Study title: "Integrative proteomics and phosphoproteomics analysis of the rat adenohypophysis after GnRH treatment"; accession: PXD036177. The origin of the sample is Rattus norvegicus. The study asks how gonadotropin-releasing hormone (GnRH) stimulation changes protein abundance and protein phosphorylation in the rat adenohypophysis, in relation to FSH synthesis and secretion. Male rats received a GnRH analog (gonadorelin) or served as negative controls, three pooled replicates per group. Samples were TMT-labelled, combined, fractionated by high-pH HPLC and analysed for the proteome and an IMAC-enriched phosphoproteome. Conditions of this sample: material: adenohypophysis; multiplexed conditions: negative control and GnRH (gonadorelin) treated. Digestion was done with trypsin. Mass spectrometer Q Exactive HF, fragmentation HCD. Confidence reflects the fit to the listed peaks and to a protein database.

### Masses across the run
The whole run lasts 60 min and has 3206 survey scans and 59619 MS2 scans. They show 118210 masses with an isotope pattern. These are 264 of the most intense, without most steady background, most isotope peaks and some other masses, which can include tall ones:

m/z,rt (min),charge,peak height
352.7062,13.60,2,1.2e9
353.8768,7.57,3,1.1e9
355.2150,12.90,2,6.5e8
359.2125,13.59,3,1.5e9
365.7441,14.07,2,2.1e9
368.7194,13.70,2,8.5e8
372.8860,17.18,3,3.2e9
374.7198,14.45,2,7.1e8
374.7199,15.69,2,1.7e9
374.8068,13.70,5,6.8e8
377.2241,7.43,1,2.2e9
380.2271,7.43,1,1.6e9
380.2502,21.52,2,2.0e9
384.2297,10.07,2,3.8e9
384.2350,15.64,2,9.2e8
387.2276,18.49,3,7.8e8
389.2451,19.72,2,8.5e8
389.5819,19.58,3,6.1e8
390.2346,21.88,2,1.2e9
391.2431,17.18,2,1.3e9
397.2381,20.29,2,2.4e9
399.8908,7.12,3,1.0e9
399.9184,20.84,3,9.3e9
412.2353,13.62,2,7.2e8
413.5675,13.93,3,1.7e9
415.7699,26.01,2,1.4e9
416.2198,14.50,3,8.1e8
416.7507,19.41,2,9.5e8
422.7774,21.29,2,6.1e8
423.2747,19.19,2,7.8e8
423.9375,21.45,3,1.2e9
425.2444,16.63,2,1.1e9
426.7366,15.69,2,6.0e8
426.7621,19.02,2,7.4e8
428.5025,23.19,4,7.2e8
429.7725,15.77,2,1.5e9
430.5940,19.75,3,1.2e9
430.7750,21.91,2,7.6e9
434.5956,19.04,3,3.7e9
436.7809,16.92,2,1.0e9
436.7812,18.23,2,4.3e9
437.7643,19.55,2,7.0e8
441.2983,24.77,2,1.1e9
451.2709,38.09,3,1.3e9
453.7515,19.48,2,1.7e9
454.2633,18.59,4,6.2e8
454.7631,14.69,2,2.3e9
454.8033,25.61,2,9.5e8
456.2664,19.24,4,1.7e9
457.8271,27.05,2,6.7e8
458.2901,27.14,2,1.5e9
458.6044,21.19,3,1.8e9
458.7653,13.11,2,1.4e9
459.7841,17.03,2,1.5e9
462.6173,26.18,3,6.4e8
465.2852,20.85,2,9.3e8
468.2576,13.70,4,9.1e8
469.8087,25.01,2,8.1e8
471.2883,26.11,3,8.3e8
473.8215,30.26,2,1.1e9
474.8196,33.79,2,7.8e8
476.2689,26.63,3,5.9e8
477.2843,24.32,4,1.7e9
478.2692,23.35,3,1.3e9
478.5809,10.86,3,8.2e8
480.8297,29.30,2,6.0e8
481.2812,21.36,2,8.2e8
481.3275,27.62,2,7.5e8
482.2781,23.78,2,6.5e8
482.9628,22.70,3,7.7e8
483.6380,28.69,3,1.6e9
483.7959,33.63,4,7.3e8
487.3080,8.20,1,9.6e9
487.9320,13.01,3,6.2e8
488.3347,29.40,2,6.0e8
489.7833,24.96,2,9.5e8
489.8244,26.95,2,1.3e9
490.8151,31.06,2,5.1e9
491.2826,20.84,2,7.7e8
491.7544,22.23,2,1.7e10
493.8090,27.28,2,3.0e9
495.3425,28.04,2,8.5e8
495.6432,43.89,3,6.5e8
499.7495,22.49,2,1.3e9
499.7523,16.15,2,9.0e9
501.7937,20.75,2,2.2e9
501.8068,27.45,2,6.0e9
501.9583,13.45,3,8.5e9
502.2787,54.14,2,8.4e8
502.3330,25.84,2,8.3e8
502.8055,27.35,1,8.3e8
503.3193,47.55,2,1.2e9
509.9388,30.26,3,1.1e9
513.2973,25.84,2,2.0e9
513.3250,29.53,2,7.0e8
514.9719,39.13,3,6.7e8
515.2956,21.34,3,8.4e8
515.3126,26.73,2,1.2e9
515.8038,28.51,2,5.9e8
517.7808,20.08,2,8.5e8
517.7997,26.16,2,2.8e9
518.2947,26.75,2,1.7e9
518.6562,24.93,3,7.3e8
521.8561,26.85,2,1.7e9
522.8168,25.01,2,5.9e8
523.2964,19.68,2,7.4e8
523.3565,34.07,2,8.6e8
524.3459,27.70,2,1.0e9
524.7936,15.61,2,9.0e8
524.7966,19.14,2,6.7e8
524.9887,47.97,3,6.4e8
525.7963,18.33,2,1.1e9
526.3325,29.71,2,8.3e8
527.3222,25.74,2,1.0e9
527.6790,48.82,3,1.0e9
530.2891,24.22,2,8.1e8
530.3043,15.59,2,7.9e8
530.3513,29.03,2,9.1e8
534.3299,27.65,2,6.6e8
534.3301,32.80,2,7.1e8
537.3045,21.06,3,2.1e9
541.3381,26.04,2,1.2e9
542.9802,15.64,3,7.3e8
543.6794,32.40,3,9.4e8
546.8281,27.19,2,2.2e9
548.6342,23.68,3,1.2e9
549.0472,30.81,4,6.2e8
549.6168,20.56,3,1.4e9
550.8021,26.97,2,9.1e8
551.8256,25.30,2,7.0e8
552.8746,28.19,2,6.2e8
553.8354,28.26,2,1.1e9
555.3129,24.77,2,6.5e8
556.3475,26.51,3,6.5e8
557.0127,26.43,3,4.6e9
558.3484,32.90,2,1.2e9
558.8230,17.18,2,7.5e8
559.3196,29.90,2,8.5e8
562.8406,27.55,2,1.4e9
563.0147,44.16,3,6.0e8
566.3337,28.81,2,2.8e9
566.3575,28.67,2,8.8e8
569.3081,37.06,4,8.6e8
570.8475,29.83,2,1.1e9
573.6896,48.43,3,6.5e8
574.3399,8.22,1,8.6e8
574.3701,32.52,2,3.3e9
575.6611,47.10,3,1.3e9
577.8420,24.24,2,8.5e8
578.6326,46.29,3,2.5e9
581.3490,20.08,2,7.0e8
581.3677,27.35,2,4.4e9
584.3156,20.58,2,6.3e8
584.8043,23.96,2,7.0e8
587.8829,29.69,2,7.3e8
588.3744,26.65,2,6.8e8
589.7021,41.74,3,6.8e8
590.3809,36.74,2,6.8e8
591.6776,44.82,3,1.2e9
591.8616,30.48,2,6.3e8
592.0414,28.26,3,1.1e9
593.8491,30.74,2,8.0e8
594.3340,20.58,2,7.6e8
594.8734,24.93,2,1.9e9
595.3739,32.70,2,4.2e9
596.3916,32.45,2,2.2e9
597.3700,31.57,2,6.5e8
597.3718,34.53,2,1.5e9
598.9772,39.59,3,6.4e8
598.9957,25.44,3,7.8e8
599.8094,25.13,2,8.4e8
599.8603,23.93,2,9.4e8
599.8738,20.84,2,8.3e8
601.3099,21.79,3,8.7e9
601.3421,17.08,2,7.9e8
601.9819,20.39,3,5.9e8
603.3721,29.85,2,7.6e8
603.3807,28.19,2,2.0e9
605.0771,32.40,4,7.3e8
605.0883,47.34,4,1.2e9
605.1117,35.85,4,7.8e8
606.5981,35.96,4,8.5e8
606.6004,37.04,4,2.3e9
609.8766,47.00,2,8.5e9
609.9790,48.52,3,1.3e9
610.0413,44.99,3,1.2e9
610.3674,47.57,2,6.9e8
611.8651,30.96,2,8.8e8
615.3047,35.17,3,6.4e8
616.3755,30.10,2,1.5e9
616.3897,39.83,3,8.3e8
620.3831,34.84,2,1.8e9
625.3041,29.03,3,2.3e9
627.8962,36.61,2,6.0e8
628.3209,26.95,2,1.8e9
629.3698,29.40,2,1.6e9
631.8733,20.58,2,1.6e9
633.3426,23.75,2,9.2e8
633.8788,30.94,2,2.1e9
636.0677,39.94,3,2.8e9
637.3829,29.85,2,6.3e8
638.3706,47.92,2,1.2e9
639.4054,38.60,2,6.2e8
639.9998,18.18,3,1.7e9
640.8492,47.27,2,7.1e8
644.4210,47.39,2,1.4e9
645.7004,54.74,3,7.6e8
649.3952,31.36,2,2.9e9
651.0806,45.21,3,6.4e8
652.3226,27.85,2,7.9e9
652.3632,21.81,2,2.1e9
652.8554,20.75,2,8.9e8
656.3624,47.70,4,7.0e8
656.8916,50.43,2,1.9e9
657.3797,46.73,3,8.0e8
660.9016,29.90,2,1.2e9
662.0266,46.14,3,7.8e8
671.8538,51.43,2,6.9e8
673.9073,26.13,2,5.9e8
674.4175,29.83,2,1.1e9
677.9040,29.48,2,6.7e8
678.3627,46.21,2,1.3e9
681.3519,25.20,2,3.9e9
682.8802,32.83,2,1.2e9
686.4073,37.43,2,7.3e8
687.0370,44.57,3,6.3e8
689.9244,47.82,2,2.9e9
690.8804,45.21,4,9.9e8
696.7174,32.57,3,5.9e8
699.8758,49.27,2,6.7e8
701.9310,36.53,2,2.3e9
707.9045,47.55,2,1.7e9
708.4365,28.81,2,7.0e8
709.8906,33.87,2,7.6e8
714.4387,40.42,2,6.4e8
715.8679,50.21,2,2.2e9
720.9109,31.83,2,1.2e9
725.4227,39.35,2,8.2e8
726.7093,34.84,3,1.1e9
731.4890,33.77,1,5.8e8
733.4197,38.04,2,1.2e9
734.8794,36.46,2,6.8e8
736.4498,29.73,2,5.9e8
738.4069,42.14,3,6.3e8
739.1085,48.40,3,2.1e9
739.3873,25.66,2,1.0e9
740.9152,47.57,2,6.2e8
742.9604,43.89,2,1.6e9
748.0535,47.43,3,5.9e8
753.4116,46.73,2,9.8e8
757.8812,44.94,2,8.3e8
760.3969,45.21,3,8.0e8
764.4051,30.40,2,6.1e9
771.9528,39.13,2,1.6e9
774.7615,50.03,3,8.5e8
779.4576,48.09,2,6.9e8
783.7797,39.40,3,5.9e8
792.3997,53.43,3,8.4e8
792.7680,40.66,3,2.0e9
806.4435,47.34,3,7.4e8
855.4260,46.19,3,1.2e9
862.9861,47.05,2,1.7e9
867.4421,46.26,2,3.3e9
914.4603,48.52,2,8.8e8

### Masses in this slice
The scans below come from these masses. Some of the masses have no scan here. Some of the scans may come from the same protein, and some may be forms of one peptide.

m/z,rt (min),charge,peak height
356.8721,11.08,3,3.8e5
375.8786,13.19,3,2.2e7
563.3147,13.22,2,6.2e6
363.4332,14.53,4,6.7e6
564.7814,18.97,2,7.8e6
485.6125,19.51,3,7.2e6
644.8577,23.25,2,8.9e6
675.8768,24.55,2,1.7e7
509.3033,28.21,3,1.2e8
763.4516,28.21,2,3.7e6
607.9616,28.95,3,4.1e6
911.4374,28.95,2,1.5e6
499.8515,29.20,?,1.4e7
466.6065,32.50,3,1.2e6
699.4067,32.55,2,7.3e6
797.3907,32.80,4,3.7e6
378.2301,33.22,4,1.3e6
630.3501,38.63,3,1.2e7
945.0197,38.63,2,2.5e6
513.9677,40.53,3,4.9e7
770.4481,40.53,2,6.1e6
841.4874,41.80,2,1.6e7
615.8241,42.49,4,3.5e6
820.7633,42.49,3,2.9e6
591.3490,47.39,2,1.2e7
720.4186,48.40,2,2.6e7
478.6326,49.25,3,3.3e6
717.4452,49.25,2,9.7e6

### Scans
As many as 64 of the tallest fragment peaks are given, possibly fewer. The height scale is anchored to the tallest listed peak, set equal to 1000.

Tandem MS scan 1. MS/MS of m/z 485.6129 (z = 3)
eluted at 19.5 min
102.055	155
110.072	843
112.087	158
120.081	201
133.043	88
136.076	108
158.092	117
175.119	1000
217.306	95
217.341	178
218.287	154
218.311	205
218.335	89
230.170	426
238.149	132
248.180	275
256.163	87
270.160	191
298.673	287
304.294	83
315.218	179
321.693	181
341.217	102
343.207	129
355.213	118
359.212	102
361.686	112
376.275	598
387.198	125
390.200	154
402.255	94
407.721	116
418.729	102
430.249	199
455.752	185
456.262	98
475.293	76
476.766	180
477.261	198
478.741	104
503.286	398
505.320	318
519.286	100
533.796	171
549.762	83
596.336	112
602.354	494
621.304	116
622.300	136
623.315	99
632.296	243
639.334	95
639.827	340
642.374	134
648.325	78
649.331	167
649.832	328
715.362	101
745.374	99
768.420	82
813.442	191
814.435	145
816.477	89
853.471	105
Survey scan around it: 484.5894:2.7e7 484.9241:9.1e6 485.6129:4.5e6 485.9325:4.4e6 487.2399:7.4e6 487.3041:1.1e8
Possible identities:
1. [TMT6plex]-C[Carbamidomethyl]IVPNHEK[TMT6plex]: 99%
From: Myosin heavy chain 14 (Myh14, A0A8I6A9A3)
Ion assignments:
immonium E 102.055
immonium H 110.072
immonium C(cam) 133.043
cleaved tag 230.170
y3²⁺ 321.693
y1 376.275
b1 390.200
y5-NH3²⁺ 418.729
a2 475.293
y6²⁺ 476.766
b2 503.286
y2 505.320
b3 602.354
y3 642.374
b5 813.442
y5 853.471

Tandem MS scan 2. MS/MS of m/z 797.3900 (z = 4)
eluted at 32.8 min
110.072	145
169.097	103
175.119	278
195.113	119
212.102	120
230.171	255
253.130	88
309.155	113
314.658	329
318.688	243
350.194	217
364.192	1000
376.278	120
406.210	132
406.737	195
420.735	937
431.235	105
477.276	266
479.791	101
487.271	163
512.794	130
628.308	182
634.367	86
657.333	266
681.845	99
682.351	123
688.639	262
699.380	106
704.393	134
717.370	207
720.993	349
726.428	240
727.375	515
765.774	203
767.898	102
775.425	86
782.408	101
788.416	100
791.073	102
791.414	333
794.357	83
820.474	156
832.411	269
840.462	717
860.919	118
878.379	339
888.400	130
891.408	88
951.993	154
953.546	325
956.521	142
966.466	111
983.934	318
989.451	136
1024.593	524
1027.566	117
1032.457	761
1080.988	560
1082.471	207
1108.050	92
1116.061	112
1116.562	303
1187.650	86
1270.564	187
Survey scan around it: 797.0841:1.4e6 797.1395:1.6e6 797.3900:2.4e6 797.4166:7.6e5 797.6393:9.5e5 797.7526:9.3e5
Possible identities:
1. [TMT6plex]-HTC[Carbamidomethyl]VLIAPPPNPC[Carbamidomethyl]LDGSHTC[Carbamidomethyl]APEGQAR isolated at M+2: 99%
From: Nidogen-2 (Nid2, B5DFC9)
Ion assignments:
immonium H 110.072
int AP 169.097
y1 175.119
int PP 195.113
int PN 212.102
cleaved tag 230.171
int PPN 309.155
b3²⁺ 314.658
b4²⁺ 364.192
int PPPN 406.210
b5²⁺ 420.735
y4 431.235
b6²⁺ 477.276
b7²⁺ 512.794
b3 628.308
y6 657.333
y19³⁺ 688.639
a4 699.380
y20³⁺ 720.993
b4 727.375
b5 840.462
y16²⁺ 878.379
y8 888.400
b6 953.546
y18²⁺ 983.934
y9 989.451
b7 1024.593
y19²⁺ 1032.457
y20²⁺ 1080.988
y12 1270.564

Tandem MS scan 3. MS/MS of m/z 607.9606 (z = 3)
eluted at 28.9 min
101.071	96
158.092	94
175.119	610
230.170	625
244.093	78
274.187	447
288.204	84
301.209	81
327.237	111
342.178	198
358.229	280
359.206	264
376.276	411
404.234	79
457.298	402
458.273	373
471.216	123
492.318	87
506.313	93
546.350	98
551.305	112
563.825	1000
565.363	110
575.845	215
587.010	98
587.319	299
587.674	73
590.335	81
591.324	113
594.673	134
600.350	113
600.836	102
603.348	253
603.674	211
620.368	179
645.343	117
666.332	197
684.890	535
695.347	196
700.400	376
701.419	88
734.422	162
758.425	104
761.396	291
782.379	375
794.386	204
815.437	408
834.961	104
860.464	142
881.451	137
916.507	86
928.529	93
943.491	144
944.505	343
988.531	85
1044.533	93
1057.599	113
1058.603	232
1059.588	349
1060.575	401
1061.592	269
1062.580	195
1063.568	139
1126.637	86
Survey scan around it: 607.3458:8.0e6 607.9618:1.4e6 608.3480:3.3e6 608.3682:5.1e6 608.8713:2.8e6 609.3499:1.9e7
Possible identities:
1. [TMT6plex]-SSFDQM[Oxidation]VSGTSFQR: 90%
From: 2-oxoglutarate dehydrogenase-like, mitochondrial (Ogdhl, D3ZQD3)
Ion assignments:
immonium Q 101.071
y1-NH3 158.092
y1 175.119
cleaved tag 230.170
b2 404.234
b3 551.305
b4 666.332
y6 695.347
y7 782.379
b5 794.386
y8 881.451

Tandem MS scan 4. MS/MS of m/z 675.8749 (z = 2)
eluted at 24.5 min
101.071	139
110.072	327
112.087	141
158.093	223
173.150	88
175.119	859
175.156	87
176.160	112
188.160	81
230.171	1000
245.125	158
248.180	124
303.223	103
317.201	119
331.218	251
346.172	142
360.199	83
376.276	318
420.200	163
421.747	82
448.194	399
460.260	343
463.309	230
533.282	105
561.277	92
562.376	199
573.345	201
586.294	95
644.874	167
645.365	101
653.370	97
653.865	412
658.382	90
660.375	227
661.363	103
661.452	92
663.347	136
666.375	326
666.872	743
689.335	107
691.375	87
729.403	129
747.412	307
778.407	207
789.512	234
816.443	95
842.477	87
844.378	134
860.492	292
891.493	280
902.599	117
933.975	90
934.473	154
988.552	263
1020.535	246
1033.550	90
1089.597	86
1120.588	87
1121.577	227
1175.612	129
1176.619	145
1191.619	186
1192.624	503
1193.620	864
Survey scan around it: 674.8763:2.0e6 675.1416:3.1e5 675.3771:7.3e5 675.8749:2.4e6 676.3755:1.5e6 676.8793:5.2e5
Possible identities:
1. [TMT6plex]-TELSSLQTSR: 99%
From: Myosin heavy chain 14 (Myh14, A0A8I6A9A3)
Ion assignments:
immonium Q 101.071
immonium R-NH3 112.087
y1-NH3 158.093
y1 175.119
cleaved tag 230.171
y2-NH3 245.125
a1 303.223
b1 331.218
y3-NH3 346.172
b2 460.260
b3 573.345
b4 660.375
precursor-H2O²⁺ 666.872
y6 691.375
b5-H2O 729.403
b5 747.412
y7 778.407
b6-H2O 842.477
b6 860.492
y8 891.493
b7 988.552
y9 1020.535
b8 1089.597

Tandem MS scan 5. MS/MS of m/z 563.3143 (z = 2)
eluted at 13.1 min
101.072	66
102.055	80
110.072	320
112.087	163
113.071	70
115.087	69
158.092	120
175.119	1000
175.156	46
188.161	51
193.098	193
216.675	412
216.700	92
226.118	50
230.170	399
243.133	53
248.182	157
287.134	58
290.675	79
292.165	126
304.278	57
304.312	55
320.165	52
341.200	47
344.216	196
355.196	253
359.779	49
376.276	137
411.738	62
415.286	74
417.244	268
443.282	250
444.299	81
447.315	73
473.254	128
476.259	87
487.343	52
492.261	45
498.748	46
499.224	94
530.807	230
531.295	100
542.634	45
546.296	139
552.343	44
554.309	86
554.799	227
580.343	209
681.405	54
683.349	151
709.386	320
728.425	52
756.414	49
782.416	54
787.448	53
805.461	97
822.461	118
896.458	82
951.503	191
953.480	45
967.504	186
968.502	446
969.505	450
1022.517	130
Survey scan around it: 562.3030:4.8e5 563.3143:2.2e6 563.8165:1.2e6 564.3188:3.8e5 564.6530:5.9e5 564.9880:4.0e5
Possible identities:
1. [TMT6plex]-NVHELER: 99%
From: Myosin heavy chain 14 (Myh14, A0A8I6A9A3)
Ion assignments:
immonium E 102.055
immonium H 110.072
immonium R-NH3 112.087
y1-NH3 158.092
y1 175.119
cleaved tag 230.170
int EL 243.133
y2-NH3 287.134
b1 344.216
b4²⁺ 355.196
b5²⁺ 411.738
a2 415.286
y3 417.244
b2 443.282
b6²⁺ 476.259
y4 546.296
a3 552.343
precursor-H2O²⁺ 554.309
precursor-NH3²⁺ 554.799
b3 580.343
y5 683.349
b4 709.386
y6 782.416
b5 822.461
b6 951.503

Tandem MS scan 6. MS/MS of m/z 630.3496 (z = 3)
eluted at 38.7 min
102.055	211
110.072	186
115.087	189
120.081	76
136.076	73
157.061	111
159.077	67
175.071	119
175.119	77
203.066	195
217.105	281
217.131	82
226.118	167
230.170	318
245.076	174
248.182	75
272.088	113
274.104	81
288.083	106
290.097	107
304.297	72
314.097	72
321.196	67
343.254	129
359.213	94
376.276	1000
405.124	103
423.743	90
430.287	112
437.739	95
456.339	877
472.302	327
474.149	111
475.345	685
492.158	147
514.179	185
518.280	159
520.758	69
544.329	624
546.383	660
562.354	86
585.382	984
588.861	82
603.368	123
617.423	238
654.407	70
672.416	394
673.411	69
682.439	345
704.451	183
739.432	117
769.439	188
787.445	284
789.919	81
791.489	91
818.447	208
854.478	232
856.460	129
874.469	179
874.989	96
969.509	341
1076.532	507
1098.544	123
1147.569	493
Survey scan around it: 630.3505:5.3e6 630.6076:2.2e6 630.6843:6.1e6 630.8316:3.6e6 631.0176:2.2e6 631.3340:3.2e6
Possible identities:
1. [TMT6plex]-LLPEGDDESSAAVK[TMT6plex]: 99%
From: Nidogen-2 (Nid2, B5DFC9)
Ion assignments:
immonium E 102.055
cleaved tag 230.170
int GDD 288.083
b1 343.254
y1 376.276
b2 456.339
y2 475.345
int PEGDD 514.179
y8²⁺ 518.280
y3 546.383
y4 617.423
b4 682.439
y5 704.451
y6 791.489
b6 854.478
b7 969.509
b8 1098.544

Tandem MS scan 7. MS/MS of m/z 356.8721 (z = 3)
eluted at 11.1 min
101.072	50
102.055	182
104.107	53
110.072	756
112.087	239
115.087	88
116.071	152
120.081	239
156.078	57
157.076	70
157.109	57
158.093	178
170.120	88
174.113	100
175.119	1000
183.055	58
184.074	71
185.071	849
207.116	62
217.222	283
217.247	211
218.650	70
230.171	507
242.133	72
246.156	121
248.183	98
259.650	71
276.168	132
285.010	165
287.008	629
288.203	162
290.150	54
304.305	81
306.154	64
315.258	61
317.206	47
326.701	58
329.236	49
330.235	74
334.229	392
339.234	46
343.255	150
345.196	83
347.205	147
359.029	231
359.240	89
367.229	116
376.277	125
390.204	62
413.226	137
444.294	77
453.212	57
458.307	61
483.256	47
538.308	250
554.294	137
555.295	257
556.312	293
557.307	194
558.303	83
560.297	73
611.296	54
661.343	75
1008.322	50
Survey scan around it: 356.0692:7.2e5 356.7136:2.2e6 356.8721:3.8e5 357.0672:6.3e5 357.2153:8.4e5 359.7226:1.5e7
Possible identities:
1. [TMT6plex]-HEDVIAR: 95%
From: Serine/threonine-protein kinase/endoribonuclease IRE1 (Ern1, A0A0G2K2H4)
Ion assignments:
immonium E 102.055
immonium H 110.072
immonium R-NH3 112.087
y1-H2O 157.109
y1-NH3 158.093
y1 175.119
cleaved tag 230.171
y2 246.156
b3²⁺ 306.154
a1 339.234
y3 359.240
b1 367.229
y4 458.307
y5-NH3 556.312
b3 611.296

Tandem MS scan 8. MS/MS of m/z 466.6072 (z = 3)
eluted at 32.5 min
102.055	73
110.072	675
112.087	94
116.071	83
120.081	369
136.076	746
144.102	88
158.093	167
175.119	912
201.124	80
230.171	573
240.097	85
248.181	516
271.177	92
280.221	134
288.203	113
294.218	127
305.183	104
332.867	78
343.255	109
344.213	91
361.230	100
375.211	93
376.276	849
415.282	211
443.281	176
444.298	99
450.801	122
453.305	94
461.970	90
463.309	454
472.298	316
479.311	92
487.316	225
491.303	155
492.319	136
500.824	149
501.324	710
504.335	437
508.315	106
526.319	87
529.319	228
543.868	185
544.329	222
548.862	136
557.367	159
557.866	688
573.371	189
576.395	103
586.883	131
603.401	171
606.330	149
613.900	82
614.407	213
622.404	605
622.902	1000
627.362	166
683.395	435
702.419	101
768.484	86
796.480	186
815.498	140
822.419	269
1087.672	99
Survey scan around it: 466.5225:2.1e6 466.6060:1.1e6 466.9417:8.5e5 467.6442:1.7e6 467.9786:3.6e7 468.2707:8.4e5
Possible identities:
1. [TMT6plex]-NVTYDLSK[TMT6plex]: 99%
From: Zinc finger CCHC domain-containing protein 8 (Zcchc8, D3ZUL8)
Ion assignments:
immonium Y 136.076
cleaved tag 230.171
b1 344.213
y1 376.276
a2 415.282
b2 443.281
y2 463.309
b3-H2O 526.319
b3 544.329
y3 576.395
b5 822.419

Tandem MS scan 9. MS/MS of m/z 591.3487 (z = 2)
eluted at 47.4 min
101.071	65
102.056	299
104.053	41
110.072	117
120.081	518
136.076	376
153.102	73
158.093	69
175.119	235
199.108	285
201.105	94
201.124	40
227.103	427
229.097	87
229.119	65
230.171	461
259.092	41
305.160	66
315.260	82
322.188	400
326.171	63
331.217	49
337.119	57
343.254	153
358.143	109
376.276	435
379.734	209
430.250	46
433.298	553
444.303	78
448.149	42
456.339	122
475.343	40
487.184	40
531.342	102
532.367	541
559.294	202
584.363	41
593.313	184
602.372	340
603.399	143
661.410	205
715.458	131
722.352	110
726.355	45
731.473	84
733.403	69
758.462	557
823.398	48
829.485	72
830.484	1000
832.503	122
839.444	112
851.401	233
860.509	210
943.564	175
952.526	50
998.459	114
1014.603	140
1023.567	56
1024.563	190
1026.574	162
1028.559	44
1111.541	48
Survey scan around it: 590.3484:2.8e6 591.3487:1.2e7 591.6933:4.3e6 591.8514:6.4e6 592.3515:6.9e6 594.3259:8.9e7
Possible identities:
1. [TMT6plex]-ILFQEFR: 99%
From: Myosin heavy chain 14 (Myh14, A0A8I6A9A3)
Ion assignments:
immonium Q 101.071
immonium E 102.056
immonium F 120.081
y1-NH3 158.093
y1 175.119
cleaved tag 230.171
y2-NH3 305.160
a1 315.260
y2 322.188
b1 343.254
b2 456.339
y5 726.355
b4 731.473
y6 839.444
b5 860.509
Probably mixed in: [TMT6plex]-TISALDLAPEVGK[TMT6plex], 3+, precursor 591.36. Ions: y1 376.276, y2 433.298, b2 444.303, y3 532.367, b4 602.372, y4 661.410, b5 715.458, y5 758.462, b6 830.484, b7 943.564, b8 1014.603

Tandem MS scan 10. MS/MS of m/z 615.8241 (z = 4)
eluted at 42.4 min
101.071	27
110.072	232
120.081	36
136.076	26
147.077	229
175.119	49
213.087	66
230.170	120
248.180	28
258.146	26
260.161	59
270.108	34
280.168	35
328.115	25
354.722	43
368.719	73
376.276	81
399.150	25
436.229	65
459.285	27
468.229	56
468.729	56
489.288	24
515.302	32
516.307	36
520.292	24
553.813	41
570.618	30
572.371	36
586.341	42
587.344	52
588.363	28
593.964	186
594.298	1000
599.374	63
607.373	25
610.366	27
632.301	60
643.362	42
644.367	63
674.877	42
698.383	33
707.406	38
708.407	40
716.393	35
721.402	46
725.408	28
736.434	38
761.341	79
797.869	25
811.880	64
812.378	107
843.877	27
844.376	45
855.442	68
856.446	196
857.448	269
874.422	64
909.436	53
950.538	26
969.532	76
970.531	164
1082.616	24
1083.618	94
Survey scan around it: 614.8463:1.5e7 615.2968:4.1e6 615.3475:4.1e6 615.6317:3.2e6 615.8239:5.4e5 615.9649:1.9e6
Possible identities:
1. [TMT6plex]-LQQHIQELETHLEAEEGAR: 99%
From: Myosin heavy chain 14 (Myh14, A0A8I6A9A3)
Ion assignments:
immonium Q 101.071
immonium H 110.072
y1 175.119
cleaved tag 230.170
b4²⁺ 368.719
b6²⁺ 489.288
b7²⁺ 553.813
b3 599.374
y6 632.301
b9²⁺ 674.877
b10-H2O²⁺ 716.393
b10²⁺ 725.408
b4 736.434
y7 761.341
y14-NH3²⁺ 797.869
y8 874.422

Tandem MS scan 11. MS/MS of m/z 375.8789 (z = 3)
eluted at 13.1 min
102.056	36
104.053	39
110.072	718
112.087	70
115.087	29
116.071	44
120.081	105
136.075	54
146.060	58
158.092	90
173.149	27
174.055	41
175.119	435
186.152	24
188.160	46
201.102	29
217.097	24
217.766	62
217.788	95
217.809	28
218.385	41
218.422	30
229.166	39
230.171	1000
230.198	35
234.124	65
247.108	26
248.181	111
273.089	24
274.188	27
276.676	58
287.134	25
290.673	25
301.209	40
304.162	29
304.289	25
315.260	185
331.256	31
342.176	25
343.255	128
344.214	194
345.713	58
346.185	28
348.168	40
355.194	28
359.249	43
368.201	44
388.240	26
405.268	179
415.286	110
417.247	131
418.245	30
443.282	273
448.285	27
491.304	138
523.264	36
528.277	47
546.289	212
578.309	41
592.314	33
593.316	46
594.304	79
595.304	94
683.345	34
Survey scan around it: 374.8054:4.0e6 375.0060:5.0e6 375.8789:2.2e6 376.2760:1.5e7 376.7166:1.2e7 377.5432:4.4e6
The same neutral mass as scan 5, at another charge and at about the same time. Shared peaks include scan 5's b1, b2, b4²⁺, y1, y3, y4 and y5.
Possible identities:
1. [TMT6plex]-NVHELER: 99%
From: Myosin heavy chain 14 (Myh14, A0A8I6A9A3)
Ion assignments:
immonium E 102.056
immonium H 110.072
immonium R-NH3 112.087
y1-NH3 158.092
y1 175.119
cleaved tag 230.171
y2-NH3 287.134
b3²⁺ 290.673
y2 304.162
y5²⁺ 342.176
b1 344.214
b4-H2O²⁺ 346.185
b4²⁺ 355.194
a2 415.286
y3 417.247
b2 443.282
y4-H2O 528.277
y4 546.289
y5 683.345

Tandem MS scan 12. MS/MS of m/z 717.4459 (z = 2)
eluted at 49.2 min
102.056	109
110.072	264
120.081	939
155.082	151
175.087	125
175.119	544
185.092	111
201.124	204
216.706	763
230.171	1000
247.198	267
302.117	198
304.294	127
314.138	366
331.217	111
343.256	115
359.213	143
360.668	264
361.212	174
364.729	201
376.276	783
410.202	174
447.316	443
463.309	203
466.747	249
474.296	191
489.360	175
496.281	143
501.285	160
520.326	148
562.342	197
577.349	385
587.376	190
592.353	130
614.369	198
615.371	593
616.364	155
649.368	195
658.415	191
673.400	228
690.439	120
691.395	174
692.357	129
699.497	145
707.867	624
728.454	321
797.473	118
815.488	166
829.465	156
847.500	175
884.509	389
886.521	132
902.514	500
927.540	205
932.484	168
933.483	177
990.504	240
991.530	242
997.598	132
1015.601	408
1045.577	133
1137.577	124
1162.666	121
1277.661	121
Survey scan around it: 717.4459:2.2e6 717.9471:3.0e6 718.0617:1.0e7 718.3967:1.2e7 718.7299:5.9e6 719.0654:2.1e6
Possible identities:
1. [TMT6plex]-MLIAALESK[TMT6plex]: 90%
From: Myosin heavy chain 14 (Myh14, A0A8I6A9A3)
Ion assignments:
immonium E 102.056
cleaved tag 230.171
b1 361.212
y1 376.276
y2 463.309
b2 474.296
b3 587.376
y3 592.353
b4 658.415
y6 847.500

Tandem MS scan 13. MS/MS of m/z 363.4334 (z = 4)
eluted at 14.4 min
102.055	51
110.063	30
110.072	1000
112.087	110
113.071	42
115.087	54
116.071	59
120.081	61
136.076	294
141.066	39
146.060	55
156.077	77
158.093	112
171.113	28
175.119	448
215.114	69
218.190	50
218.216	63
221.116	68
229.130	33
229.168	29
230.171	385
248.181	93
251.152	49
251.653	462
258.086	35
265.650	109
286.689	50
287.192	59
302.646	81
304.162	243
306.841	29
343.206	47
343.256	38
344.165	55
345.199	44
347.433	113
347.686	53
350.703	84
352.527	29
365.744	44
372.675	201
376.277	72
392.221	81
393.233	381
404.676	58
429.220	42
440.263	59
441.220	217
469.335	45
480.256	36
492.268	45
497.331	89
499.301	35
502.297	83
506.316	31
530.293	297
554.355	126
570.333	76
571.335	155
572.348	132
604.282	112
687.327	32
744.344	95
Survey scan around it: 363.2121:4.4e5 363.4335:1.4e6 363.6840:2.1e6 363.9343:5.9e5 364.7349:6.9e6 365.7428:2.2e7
Possible identities:
1. [TMT6plex]-YHLGM[Oxidation]YHER: 99%
From: 2-oxoglutarate dehydrogenase-like, mitochondrial (Ogdhl, D3ZQD3)
Ion assignments:
immonium E 102.055
immonium H 110.072
immonium R-NH3 112.087
immonium Y 136.076
y1-NH3 158.093
int LG 171.113
y1 175.119
y3²⁺ 221.116
cleaved tag 230.171
int HL 251.152
b2²⁺ 265.650
y4²⁺ 302.646
y2 304.162
precursor-CH4SO⁴⁺ 347.433
precursor-CH4SO⁴⁺ isotope 347.686
b4²⁺ 350.703
y6-CH4SO²⁺ 372.675
b1 393.233
y6²⁺ 404.676
y3 441.220
a2 502.297
b2 530.293
y4 604.282
y5-CH4SO 687.327
y6-CH4SO 744.344

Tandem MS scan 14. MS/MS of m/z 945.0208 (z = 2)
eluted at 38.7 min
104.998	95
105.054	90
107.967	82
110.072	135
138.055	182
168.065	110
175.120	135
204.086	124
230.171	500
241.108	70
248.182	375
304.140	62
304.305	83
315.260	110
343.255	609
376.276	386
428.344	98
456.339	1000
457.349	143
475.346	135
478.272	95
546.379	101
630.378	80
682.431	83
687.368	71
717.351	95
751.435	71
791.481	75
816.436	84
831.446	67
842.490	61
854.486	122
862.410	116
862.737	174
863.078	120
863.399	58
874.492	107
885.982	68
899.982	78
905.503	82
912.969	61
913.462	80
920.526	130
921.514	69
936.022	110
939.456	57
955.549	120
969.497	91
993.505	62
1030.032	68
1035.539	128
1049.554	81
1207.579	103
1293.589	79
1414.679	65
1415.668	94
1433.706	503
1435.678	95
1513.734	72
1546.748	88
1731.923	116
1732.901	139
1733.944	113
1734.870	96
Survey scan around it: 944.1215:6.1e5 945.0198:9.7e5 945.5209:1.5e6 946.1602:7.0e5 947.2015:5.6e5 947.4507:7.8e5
The same neutral mass as scan 6, at another charge and at about the same time. Recurring here: scan 6's b2, b4, b6, b7, y1, y2, y3 and y6.
Possible identities:
1. [TMT6plex]-LLPEGDDESSAAVK[TMT6plex]: 99%
From: Nidogen-2 (Nid2, B5DFC9)
Ion assignments:
cleaved tag 230.171
a1 315.260
b1 343.255
y1 376.276
a2 428.344
b2 456.339
y2 475.346
y3 546.379
b4 682.431
y12²⁺ 717.351
y6 791.481
b6 854.486
y7 920.526
precursor-H2O²⁺ 936.022
b7 969.497
y8 1035.539
y10 1207.579
b12 1414.679
y12-H2O 1415.668
y12 1433.706
b13 1513.734

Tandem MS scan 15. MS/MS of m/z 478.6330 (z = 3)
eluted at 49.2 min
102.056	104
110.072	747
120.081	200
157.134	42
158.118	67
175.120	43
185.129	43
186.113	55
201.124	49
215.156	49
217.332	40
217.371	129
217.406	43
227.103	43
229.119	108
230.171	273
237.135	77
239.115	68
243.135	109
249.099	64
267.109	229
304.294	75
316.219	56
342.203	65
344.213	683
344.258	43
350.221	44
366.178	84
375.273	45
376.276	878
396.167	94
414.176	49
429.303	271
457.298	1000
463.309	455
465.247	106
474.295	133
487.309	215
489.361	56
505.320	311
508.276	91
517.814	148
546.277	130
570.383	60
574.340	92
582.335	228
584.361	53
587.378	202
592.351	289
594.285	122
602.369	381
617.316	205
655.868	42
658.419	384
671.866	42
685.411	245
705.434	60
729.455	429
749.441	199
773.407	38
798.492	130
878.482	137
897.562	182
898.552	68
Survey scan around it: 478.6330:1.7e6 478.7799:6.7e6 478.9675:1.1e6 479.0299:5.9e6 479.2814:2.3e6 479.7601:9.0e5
The same neutral mass as scan 12, at another charge and at about the same time. Shared peaks include that scan's b2, b3, b4, y1, y2 and y3.
Possible identities:
1. [TMT6plex]-MLIAALESK[TMT6plex]: 99%
From: Myosin heavy chain 14 (Myh14, A0A8I6A9A3)
Ion assignments:
immonium E 102.056
cleaved tag 230.171
y4-H2O²⁺ 344.213
y1 376.276
y2 463.309
b2 474.295
y3-H2O 574.340
b3 587.378
y3 592.351
b4 658.419
y4 705.434
b5 729.455
Probably mixed in: [TMT6plex]-NILDLVHEFPEK[TMT6plex], 4+, precursor 478.78. Ions: b2 457.298, y2 505.320, b3 570.383, y3 602.369, b4 685.411, y4 749.441, b5 798.492, y5 878.482, b6 897.562

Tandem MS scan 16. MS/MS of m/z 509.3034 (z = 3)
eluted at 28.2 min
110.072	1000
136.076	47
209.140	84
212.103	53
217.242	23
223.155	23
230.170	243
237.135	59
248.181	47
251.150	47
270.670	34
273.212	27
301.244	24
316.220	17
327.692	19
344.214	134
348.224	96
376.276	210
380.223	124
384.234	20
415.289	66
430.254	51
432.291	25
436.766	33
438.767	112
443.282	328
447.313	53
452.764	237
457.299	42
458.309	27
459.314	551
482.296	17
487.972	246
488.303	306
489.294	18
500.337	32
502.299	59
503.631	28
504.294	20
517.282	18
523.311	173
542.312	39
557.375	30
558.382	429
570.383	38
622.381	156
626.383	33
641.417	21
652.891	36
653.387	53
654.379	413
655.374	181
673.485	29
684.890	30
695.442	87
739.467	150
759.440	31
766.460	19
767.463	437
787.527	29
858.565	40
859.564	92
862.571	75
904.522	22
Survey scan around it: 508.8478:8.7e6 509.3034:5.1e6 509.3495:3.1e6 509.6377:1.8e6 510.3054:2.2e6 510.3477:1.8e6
Possible identities:
1. [TMT6plex]-NVPNLHVM[Oxidation]K[TMT6plex]: 99%
From: Small ribosomal subunit protein eS10 (Rps10, P63326)
Ion assignments:
immonium H 110.072
int HV-CO 209.140
int PN 212.103
int LH-CO 223.155
cleaved tag 230.170
int HV 237.135
int LH 251.150
a1 316.220
b1 344.214
y4-CH4SO²⁺ 348.224
y1 376.276
y4²⁺ 380.223
a2 415.289
y5²⁺ 436.766
b2 443.282
b6²⁺ 452.764
y2-CH4SO 459.314
precursor-CH4SO³⁺ 487.972
precursor-CH4SO³⁺ isotope 488.303
b7²⁺ 502.299
precursor-NH3³⁺ 503.631
y2 523.311
y7²⁺ 542.312
y3-CH4SO 558.382
y3 622.381
a4 626.383
b4 654.379
y4-CH4SO 695.442
a5 739.467
y4 759.440
b5 767.463
b6 904.522

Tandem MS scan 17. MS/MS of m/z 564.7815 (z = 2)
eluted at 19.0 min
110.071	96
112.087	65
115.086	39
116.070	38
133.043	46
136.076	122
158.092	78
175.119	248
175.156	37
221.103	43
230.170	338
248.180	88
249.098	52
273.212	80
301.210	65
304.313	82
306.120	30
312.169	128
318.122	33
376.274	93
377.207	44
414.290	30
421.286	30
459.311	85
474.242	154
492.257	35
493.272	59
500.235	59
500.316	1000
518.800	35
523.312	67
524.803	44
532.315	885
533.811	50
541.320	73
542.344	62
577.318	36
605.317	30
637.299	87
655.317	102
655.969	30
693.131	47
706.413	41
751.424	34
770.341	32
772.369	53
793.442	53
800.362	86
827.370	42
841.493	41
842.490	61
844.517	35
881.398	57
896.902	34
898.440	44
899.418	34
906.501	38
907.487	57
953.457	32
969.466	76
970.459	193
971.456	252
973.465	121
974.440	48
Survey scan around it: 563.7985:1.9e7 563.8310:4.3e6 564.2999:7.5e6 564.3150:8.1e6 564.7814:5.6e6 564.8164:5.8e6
Possible identities:
1. [TMT6plex]-EDYYPGR: 95%
From: Prickle planar cell polarity protein 2 (Prickle2, A0ABK0LLG8)
Ion assignments:
immonium R-NH3 112.087
immonium Y 136.076
y1-NH3 158.092
y1 175.119
cleaved tag 230.170
y3-NH3 312.169
b2 474.242
y4 492.257
b3 637.299
y5 655.317
y6 770.341
a4 772.369
b4 800.362

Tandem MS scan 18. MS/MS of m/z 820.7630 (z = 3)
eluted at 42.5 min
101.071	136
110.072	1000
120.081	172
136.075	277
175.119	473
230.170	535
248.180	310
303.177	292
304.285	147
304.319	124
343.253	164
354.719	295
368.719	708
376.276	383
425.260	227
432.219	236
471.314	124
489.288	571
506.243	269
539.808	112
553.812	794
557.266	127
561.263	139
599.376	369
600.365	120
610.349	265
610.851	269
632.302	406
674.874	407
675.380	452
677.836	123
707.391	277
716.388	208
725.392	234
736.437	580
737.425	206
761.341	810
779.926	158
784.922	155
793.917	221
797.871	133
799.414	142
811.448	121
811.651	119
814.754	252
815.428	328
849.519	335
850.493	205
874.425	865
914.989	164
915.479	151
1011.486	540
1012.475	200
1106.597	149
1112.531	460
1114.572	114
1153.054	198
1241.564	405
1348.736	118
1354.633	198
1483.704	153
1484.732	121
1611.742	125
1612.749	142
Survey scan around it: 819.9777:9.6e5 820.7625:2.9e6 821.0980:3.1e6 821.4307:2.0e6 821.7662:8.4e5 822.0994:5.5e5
Same neutral mass as scan 10, at another charge and at about the same time. Shared peaks include scan 10's b6²⁺, b7²⁺, b9²⁺, b10²⁺, y1, y6, y7 and y8.
Possible identities:
1. [TMT6plex]-LQQHIQELETHLEAEEGAR: 99%
From: Myosin heavy chain 14 (Myh14, A0A8I6A9A3)
Ion assignments:
immonium Q 101.071
immonium H 110.072
y1 175.119
cleaved tag 230.170
y3 303.177
b1 343.253
b4²⁺ 368.719
b5²⁺ 425.260
y4 432.219
b2 471.314
b6²⁺ 489.288
y9²⁺ 506.243
b7²⁺ 553.812
y5 561.263
b3 599.376
b8²⁺ 610.349
b8²⁺ isotope 610.851
y6 632.302
b9²⁺ 674.874
b9²⁺ isotope 675.380
y12²⁺ 677.836
b10-H2O²⁺ 716.388
b10²⁺ 725.392
b4 736.437
y7 761.341
b11-H2O²⁺ 784.922
b11²⁺ 793.917
y14-NH3²⁺ 797.871
precursor-H2O³⁺ 814.754
b5 849.519
y8 874.425
b13²⁺ 914.989
y9 1011.486
b7 1106.597
y10 1112.531
y11 1241.564
b9 1348.736
y12 1354.633
y13 1483.704
y14 1611.742
y14 isotope 1612.749

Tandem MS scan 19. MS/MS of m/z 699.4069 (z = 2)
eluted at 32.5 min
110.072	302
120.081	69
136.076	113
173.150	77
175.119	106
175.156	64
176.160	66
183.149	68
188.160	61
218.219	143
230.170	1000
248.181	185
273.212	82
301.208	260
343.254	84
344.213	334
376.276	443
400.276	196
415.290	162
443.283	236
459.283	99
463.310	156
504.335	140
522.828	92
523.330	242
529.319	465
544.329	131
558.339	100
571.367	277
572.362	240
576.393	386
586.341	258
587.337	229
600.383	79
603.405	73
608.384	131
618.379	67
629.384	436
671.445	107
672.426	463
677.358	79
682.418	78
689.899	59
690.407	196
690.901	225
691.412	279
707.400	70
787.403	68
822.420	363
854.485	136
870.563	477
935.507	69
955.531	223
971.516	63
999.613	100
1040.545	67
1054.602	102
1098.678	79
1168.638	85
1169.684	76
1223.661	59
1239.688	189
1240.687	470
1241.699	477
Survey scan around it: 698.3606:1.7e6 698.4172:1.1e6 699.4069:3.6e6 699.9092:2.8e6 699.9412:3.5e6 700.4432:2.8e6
Same neutral mass as scan 8, in a different charge state and at about the same time. Shared peaks include that scan's b1, b2, b3, b5, y1, y2 and y3.
Possible identities:
1. [TMT6plex]-NVTYDLSK[TMT6plex]: 99%
From: Zinc finger CCHC domain-containing protein 8 (Zcchc8, D3ZUL8)
Ion assignments:
immonium Y 136.076
cleaved tag 230.170
b1 344.213
y1 376.276
a2 415.290
b2 443.283
y2 463.310
b3 544.329
y3 576.393
precursor-H2O²⁺ 690.407
precursor-NH3²⁺ 690.901
b4 707.400
b5 822.420
y5 854.485
b6 935.507
y6 955.531
y7 1054.602
Probably mixed in: [TMT6plex]-AVEPGLVQK[TMT6plex], 2+, precursor 699.94. Ions: b2 400.276, y2 504.335, b3 529.319, y3 603.405, y6 870.563, y8 1098.678

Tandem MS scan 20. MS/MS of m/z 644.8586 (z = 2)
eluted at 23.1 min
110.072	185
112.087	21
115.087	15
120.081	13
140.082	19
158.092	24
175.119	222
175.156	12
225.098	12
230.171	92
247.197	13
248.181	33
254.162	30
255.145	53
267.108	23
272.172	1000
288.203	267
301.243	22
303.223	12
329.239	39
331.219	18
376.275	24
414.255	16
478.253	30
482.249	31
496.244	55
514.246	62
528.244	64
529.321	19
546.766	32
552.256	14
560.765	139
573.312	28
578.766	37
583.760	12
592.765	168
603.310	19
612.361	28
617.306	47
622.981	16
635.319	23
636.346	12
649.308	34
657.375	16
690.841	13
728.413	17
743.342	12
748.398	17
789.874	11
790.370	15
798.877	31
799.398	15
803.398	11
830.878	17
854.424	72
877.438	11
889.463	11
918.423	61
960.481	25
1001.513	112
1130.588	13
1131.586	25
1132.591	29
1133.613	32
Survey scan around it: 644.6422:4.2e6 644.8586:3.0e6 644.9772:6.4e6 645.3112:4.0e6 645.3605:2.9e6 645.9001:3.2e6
Possible identities:
1. [TMT6plex]-VAEQAASDLR: 99%
From: Myosin heavy chain 14 (Myh14, A0A8I6A9A3)
Ion assignments:
immonium R-NH3 112.087
y1-NH3 158.092
y1 175.119
cleaved tag 230.171
y2 288.203
a1 301.243
b1 329.239
b3 529.321
precursor-NH3²⁺ 636.346
b4 657.375
b5 728.413
y9 960.481
b8 1001.513

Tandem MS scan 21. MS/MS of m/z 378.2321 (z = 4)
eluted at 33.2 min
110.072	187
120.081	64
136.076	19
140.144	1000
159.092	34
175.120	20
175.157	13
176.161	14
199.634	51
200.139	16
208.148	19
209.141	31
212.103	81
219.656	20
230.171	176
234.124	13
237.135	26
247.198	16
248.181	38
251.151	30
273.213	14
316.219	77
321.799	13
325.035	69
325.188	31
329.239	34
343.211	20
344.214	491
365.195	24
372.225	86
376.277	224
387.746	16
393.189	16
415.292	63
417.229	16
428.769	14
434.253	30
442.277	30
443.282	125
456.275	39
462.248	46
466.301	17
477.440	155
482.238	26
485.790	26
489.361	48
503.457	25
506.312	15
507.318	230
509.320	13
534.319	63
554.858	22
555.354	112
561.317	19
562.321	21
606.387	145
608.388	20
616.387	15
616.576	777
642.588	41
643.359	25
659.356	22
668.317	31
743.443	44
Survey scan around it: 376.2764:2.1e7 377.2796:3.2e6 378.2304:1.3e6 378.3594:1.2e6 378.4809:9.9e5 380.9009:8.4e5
Compared with scan 16, the neutral mass is about 15.99 Da lighter. Recurring here: scan 16's b1, b2 and y1. Moved by the same mass, divided by the ion's charge: that scan's y2 to 507.318, y3 to 606.387, y4 to 743.443, y4²⁺ to 372.225, y5²⁺ to 428.769.
Possible identities:
1. [TMT6plex]-NVPNLHVMK[TMT6plex]: 99%
From: Small ribosomal subunit protein eS10 (Rps10, P63326)
Ion assignments:
immonium H 110.072
cleaved tag 230.171
a1 316.219
int PNL 325.188
b1 344.214
int NLH 365.195
y4²⁺ 372.225
y1 376.277
a2 415.292
y5²⁺ 428.769
b2 443.282
int PNLH 462.248
y6²⁺ 485.790
y2 507.318
y7²⁺ 534.319
int PNLHV 561.317
y3 606.387
y4 743.443

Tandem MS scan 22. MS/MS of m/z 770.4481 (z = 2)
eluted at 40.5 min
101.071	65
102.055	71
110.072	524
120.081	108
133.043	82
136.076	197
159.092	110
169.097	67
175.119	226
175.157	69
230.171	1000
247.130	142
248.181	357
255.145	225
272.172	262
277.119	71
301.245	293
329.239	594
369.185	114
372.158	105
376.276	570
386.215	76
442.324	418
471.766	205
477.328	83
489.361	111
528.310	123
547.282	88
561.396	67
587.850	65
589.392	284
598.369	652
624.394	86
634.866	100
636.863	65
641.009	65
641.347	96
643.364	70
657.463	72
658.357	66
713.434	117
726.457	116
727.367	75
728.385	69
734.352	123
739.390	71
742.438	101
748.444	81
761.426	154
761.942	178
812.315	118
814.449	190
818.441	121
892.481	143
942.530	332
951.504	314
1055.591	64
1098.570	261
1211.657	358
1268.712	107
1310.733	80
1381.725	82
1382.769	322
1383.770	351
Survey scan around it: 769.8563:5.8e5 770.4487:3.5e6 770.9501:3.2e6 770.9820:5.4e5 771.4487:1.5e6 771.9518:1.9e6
Possible identities:
1. [TMT6plex]-VLFHTDLVNPR: 99%
From: Nidogen-2 (Nid2, B5DFC9)
Ion assignments:
immonium H 110.072
immonium F 120.081
y1 175.119
cleaved tag 230.171
y2-NH3 255.145
y2 272.172
a1 301.245
b1 329.239
y3-NH3 369.185
y3 386.215
b2 442.324
b6²⁺ 471.766
b7²⁺ 528.310
a3 561.396
b3 589.392
y5 598.369
b9²⁺ 634.866
b4 726.457
precursor-NH3²⁺ 761.942
y7 814.449
b6 942.530
y8 951.504
y9 1098.570
y10 1211.657
b9 1268.712

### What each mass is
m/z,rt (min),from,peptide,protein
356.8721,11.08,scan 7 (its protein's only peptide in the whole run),[TMT6plex]-HEDVIAR,Ern1 (rests on one peptide)
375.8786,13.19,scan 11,[TMT6plex]-NVHELER,Myh14
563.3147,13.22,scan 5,[TMT6plex]-NVHELER,Myh14
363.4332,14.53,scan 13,[TMT6plex]-YHLGM[Oxidation]YHER,Ogdhl
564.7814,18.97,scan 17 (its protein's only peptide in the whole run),[TMT6plex]-EDYYPGR,Prickle2 (rests on one peptide)
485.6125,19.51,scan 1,[TMT6plex]-C[Carbamidomethyl]IVPNHEK[TMT6plex],Myh14
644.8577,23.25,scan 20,[TMT6plex]-VAEQAASDLR,Myh14
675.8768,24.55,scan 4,[TMT6plex]-TELSSLQTSR,Myh14
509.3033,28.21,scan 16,[TMT6plex]-NVPNLHVM[Oxidation]K[TMT6plex],Rps10
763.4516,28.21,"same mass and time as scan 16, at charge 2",[TMT6plex]-NVPNLHVM[Oxidation]K[TMT6plex],Rps10
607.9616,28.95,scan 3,[TMT6plex]-SSFDQM[Oxidation]VSGTSFQR,Ogdhl
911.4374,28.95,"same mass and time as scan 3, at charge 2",[TMT6plex]-SSFDQM[Oxidation]VSGTSFQR,Ogdhl
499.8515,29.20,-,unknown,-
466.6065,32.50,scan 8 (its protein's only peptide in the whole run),[TMT6plex]-NVTYDLSK[TMT6plex],Zcchc8 (rests on one peptide)
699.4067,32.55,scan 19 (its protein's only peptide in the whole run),[TMT6plex]-NVTYDLSK[TMT6plex],Zcchc8 (rests on one peptide)
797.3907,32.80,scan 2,[TMT6plex]-HTC[Carbamidomethyl]VLIAPPPNPC[Carbamidomethyl]LDGSHTC[Carbamidomethyl]APEGQAR isolated at M+2,Nid2
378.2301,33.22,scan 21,[TMT6plex]-NVPNLHVMK[TMT6plex],Rps10
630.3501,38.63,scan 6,[TMT6plex]-LLPEGDDESSAAVK[TMT6plex],Nid2
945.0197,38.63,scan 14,[TMT6plex]-LLPEGDDESSAAVK[TMT6plex],Nid2
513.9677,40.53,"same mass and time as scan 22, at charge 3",[TMT6plex]-VLFHTDLVNPR,Nid2
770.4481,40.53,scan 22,[TMT6plex]-VLFHTDLVNPR,Nid2
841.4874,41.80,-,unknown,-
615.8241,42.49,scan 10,[TMT6plex]-LQQHIQELETHLEAEEGAR,Myh14
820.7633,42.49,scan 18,[TMT6plex]-LQQHIQELETHLEAEEGAR,Myh14
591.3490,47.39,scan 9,[TMT6plex]-ILFQEFR,Myh14
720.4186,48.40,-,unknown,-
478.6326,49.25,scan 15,[TMT6plex]-MLIAALESK[TMT6plex],Myh14
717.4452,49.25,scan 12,[TMT6plex]-MLIAALESK[TMT6plex],Myh14

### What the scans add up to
- Scans 1, 4, 5, 9, 10, 11, 12, 15, 18 and 20: 7 peptides of Myosin heavy chain 14 (Myh14, A0A8I6A9A3). These scans cover residues 740-747, 781-787, 1010-1028, 1300-1309, 1588-1594, 1598-1607 and 1876-1884 of its 2041 residues.
- Scans 2, 6, 14 and 22: 3 peptides of Nidogen-2 (Nid2, B5DFC9). These scans cover residues 47-60, 856-882 and 1243-1253 of its 1396 residues.
- Scans 3 and 13: 2 peptides of 2-oxoglutarate dehydrogenase-like, mitochondrial (Ogdhl, D3ZQD3). These scans cover residues 336-344 and 856-869 of its 1010 residues.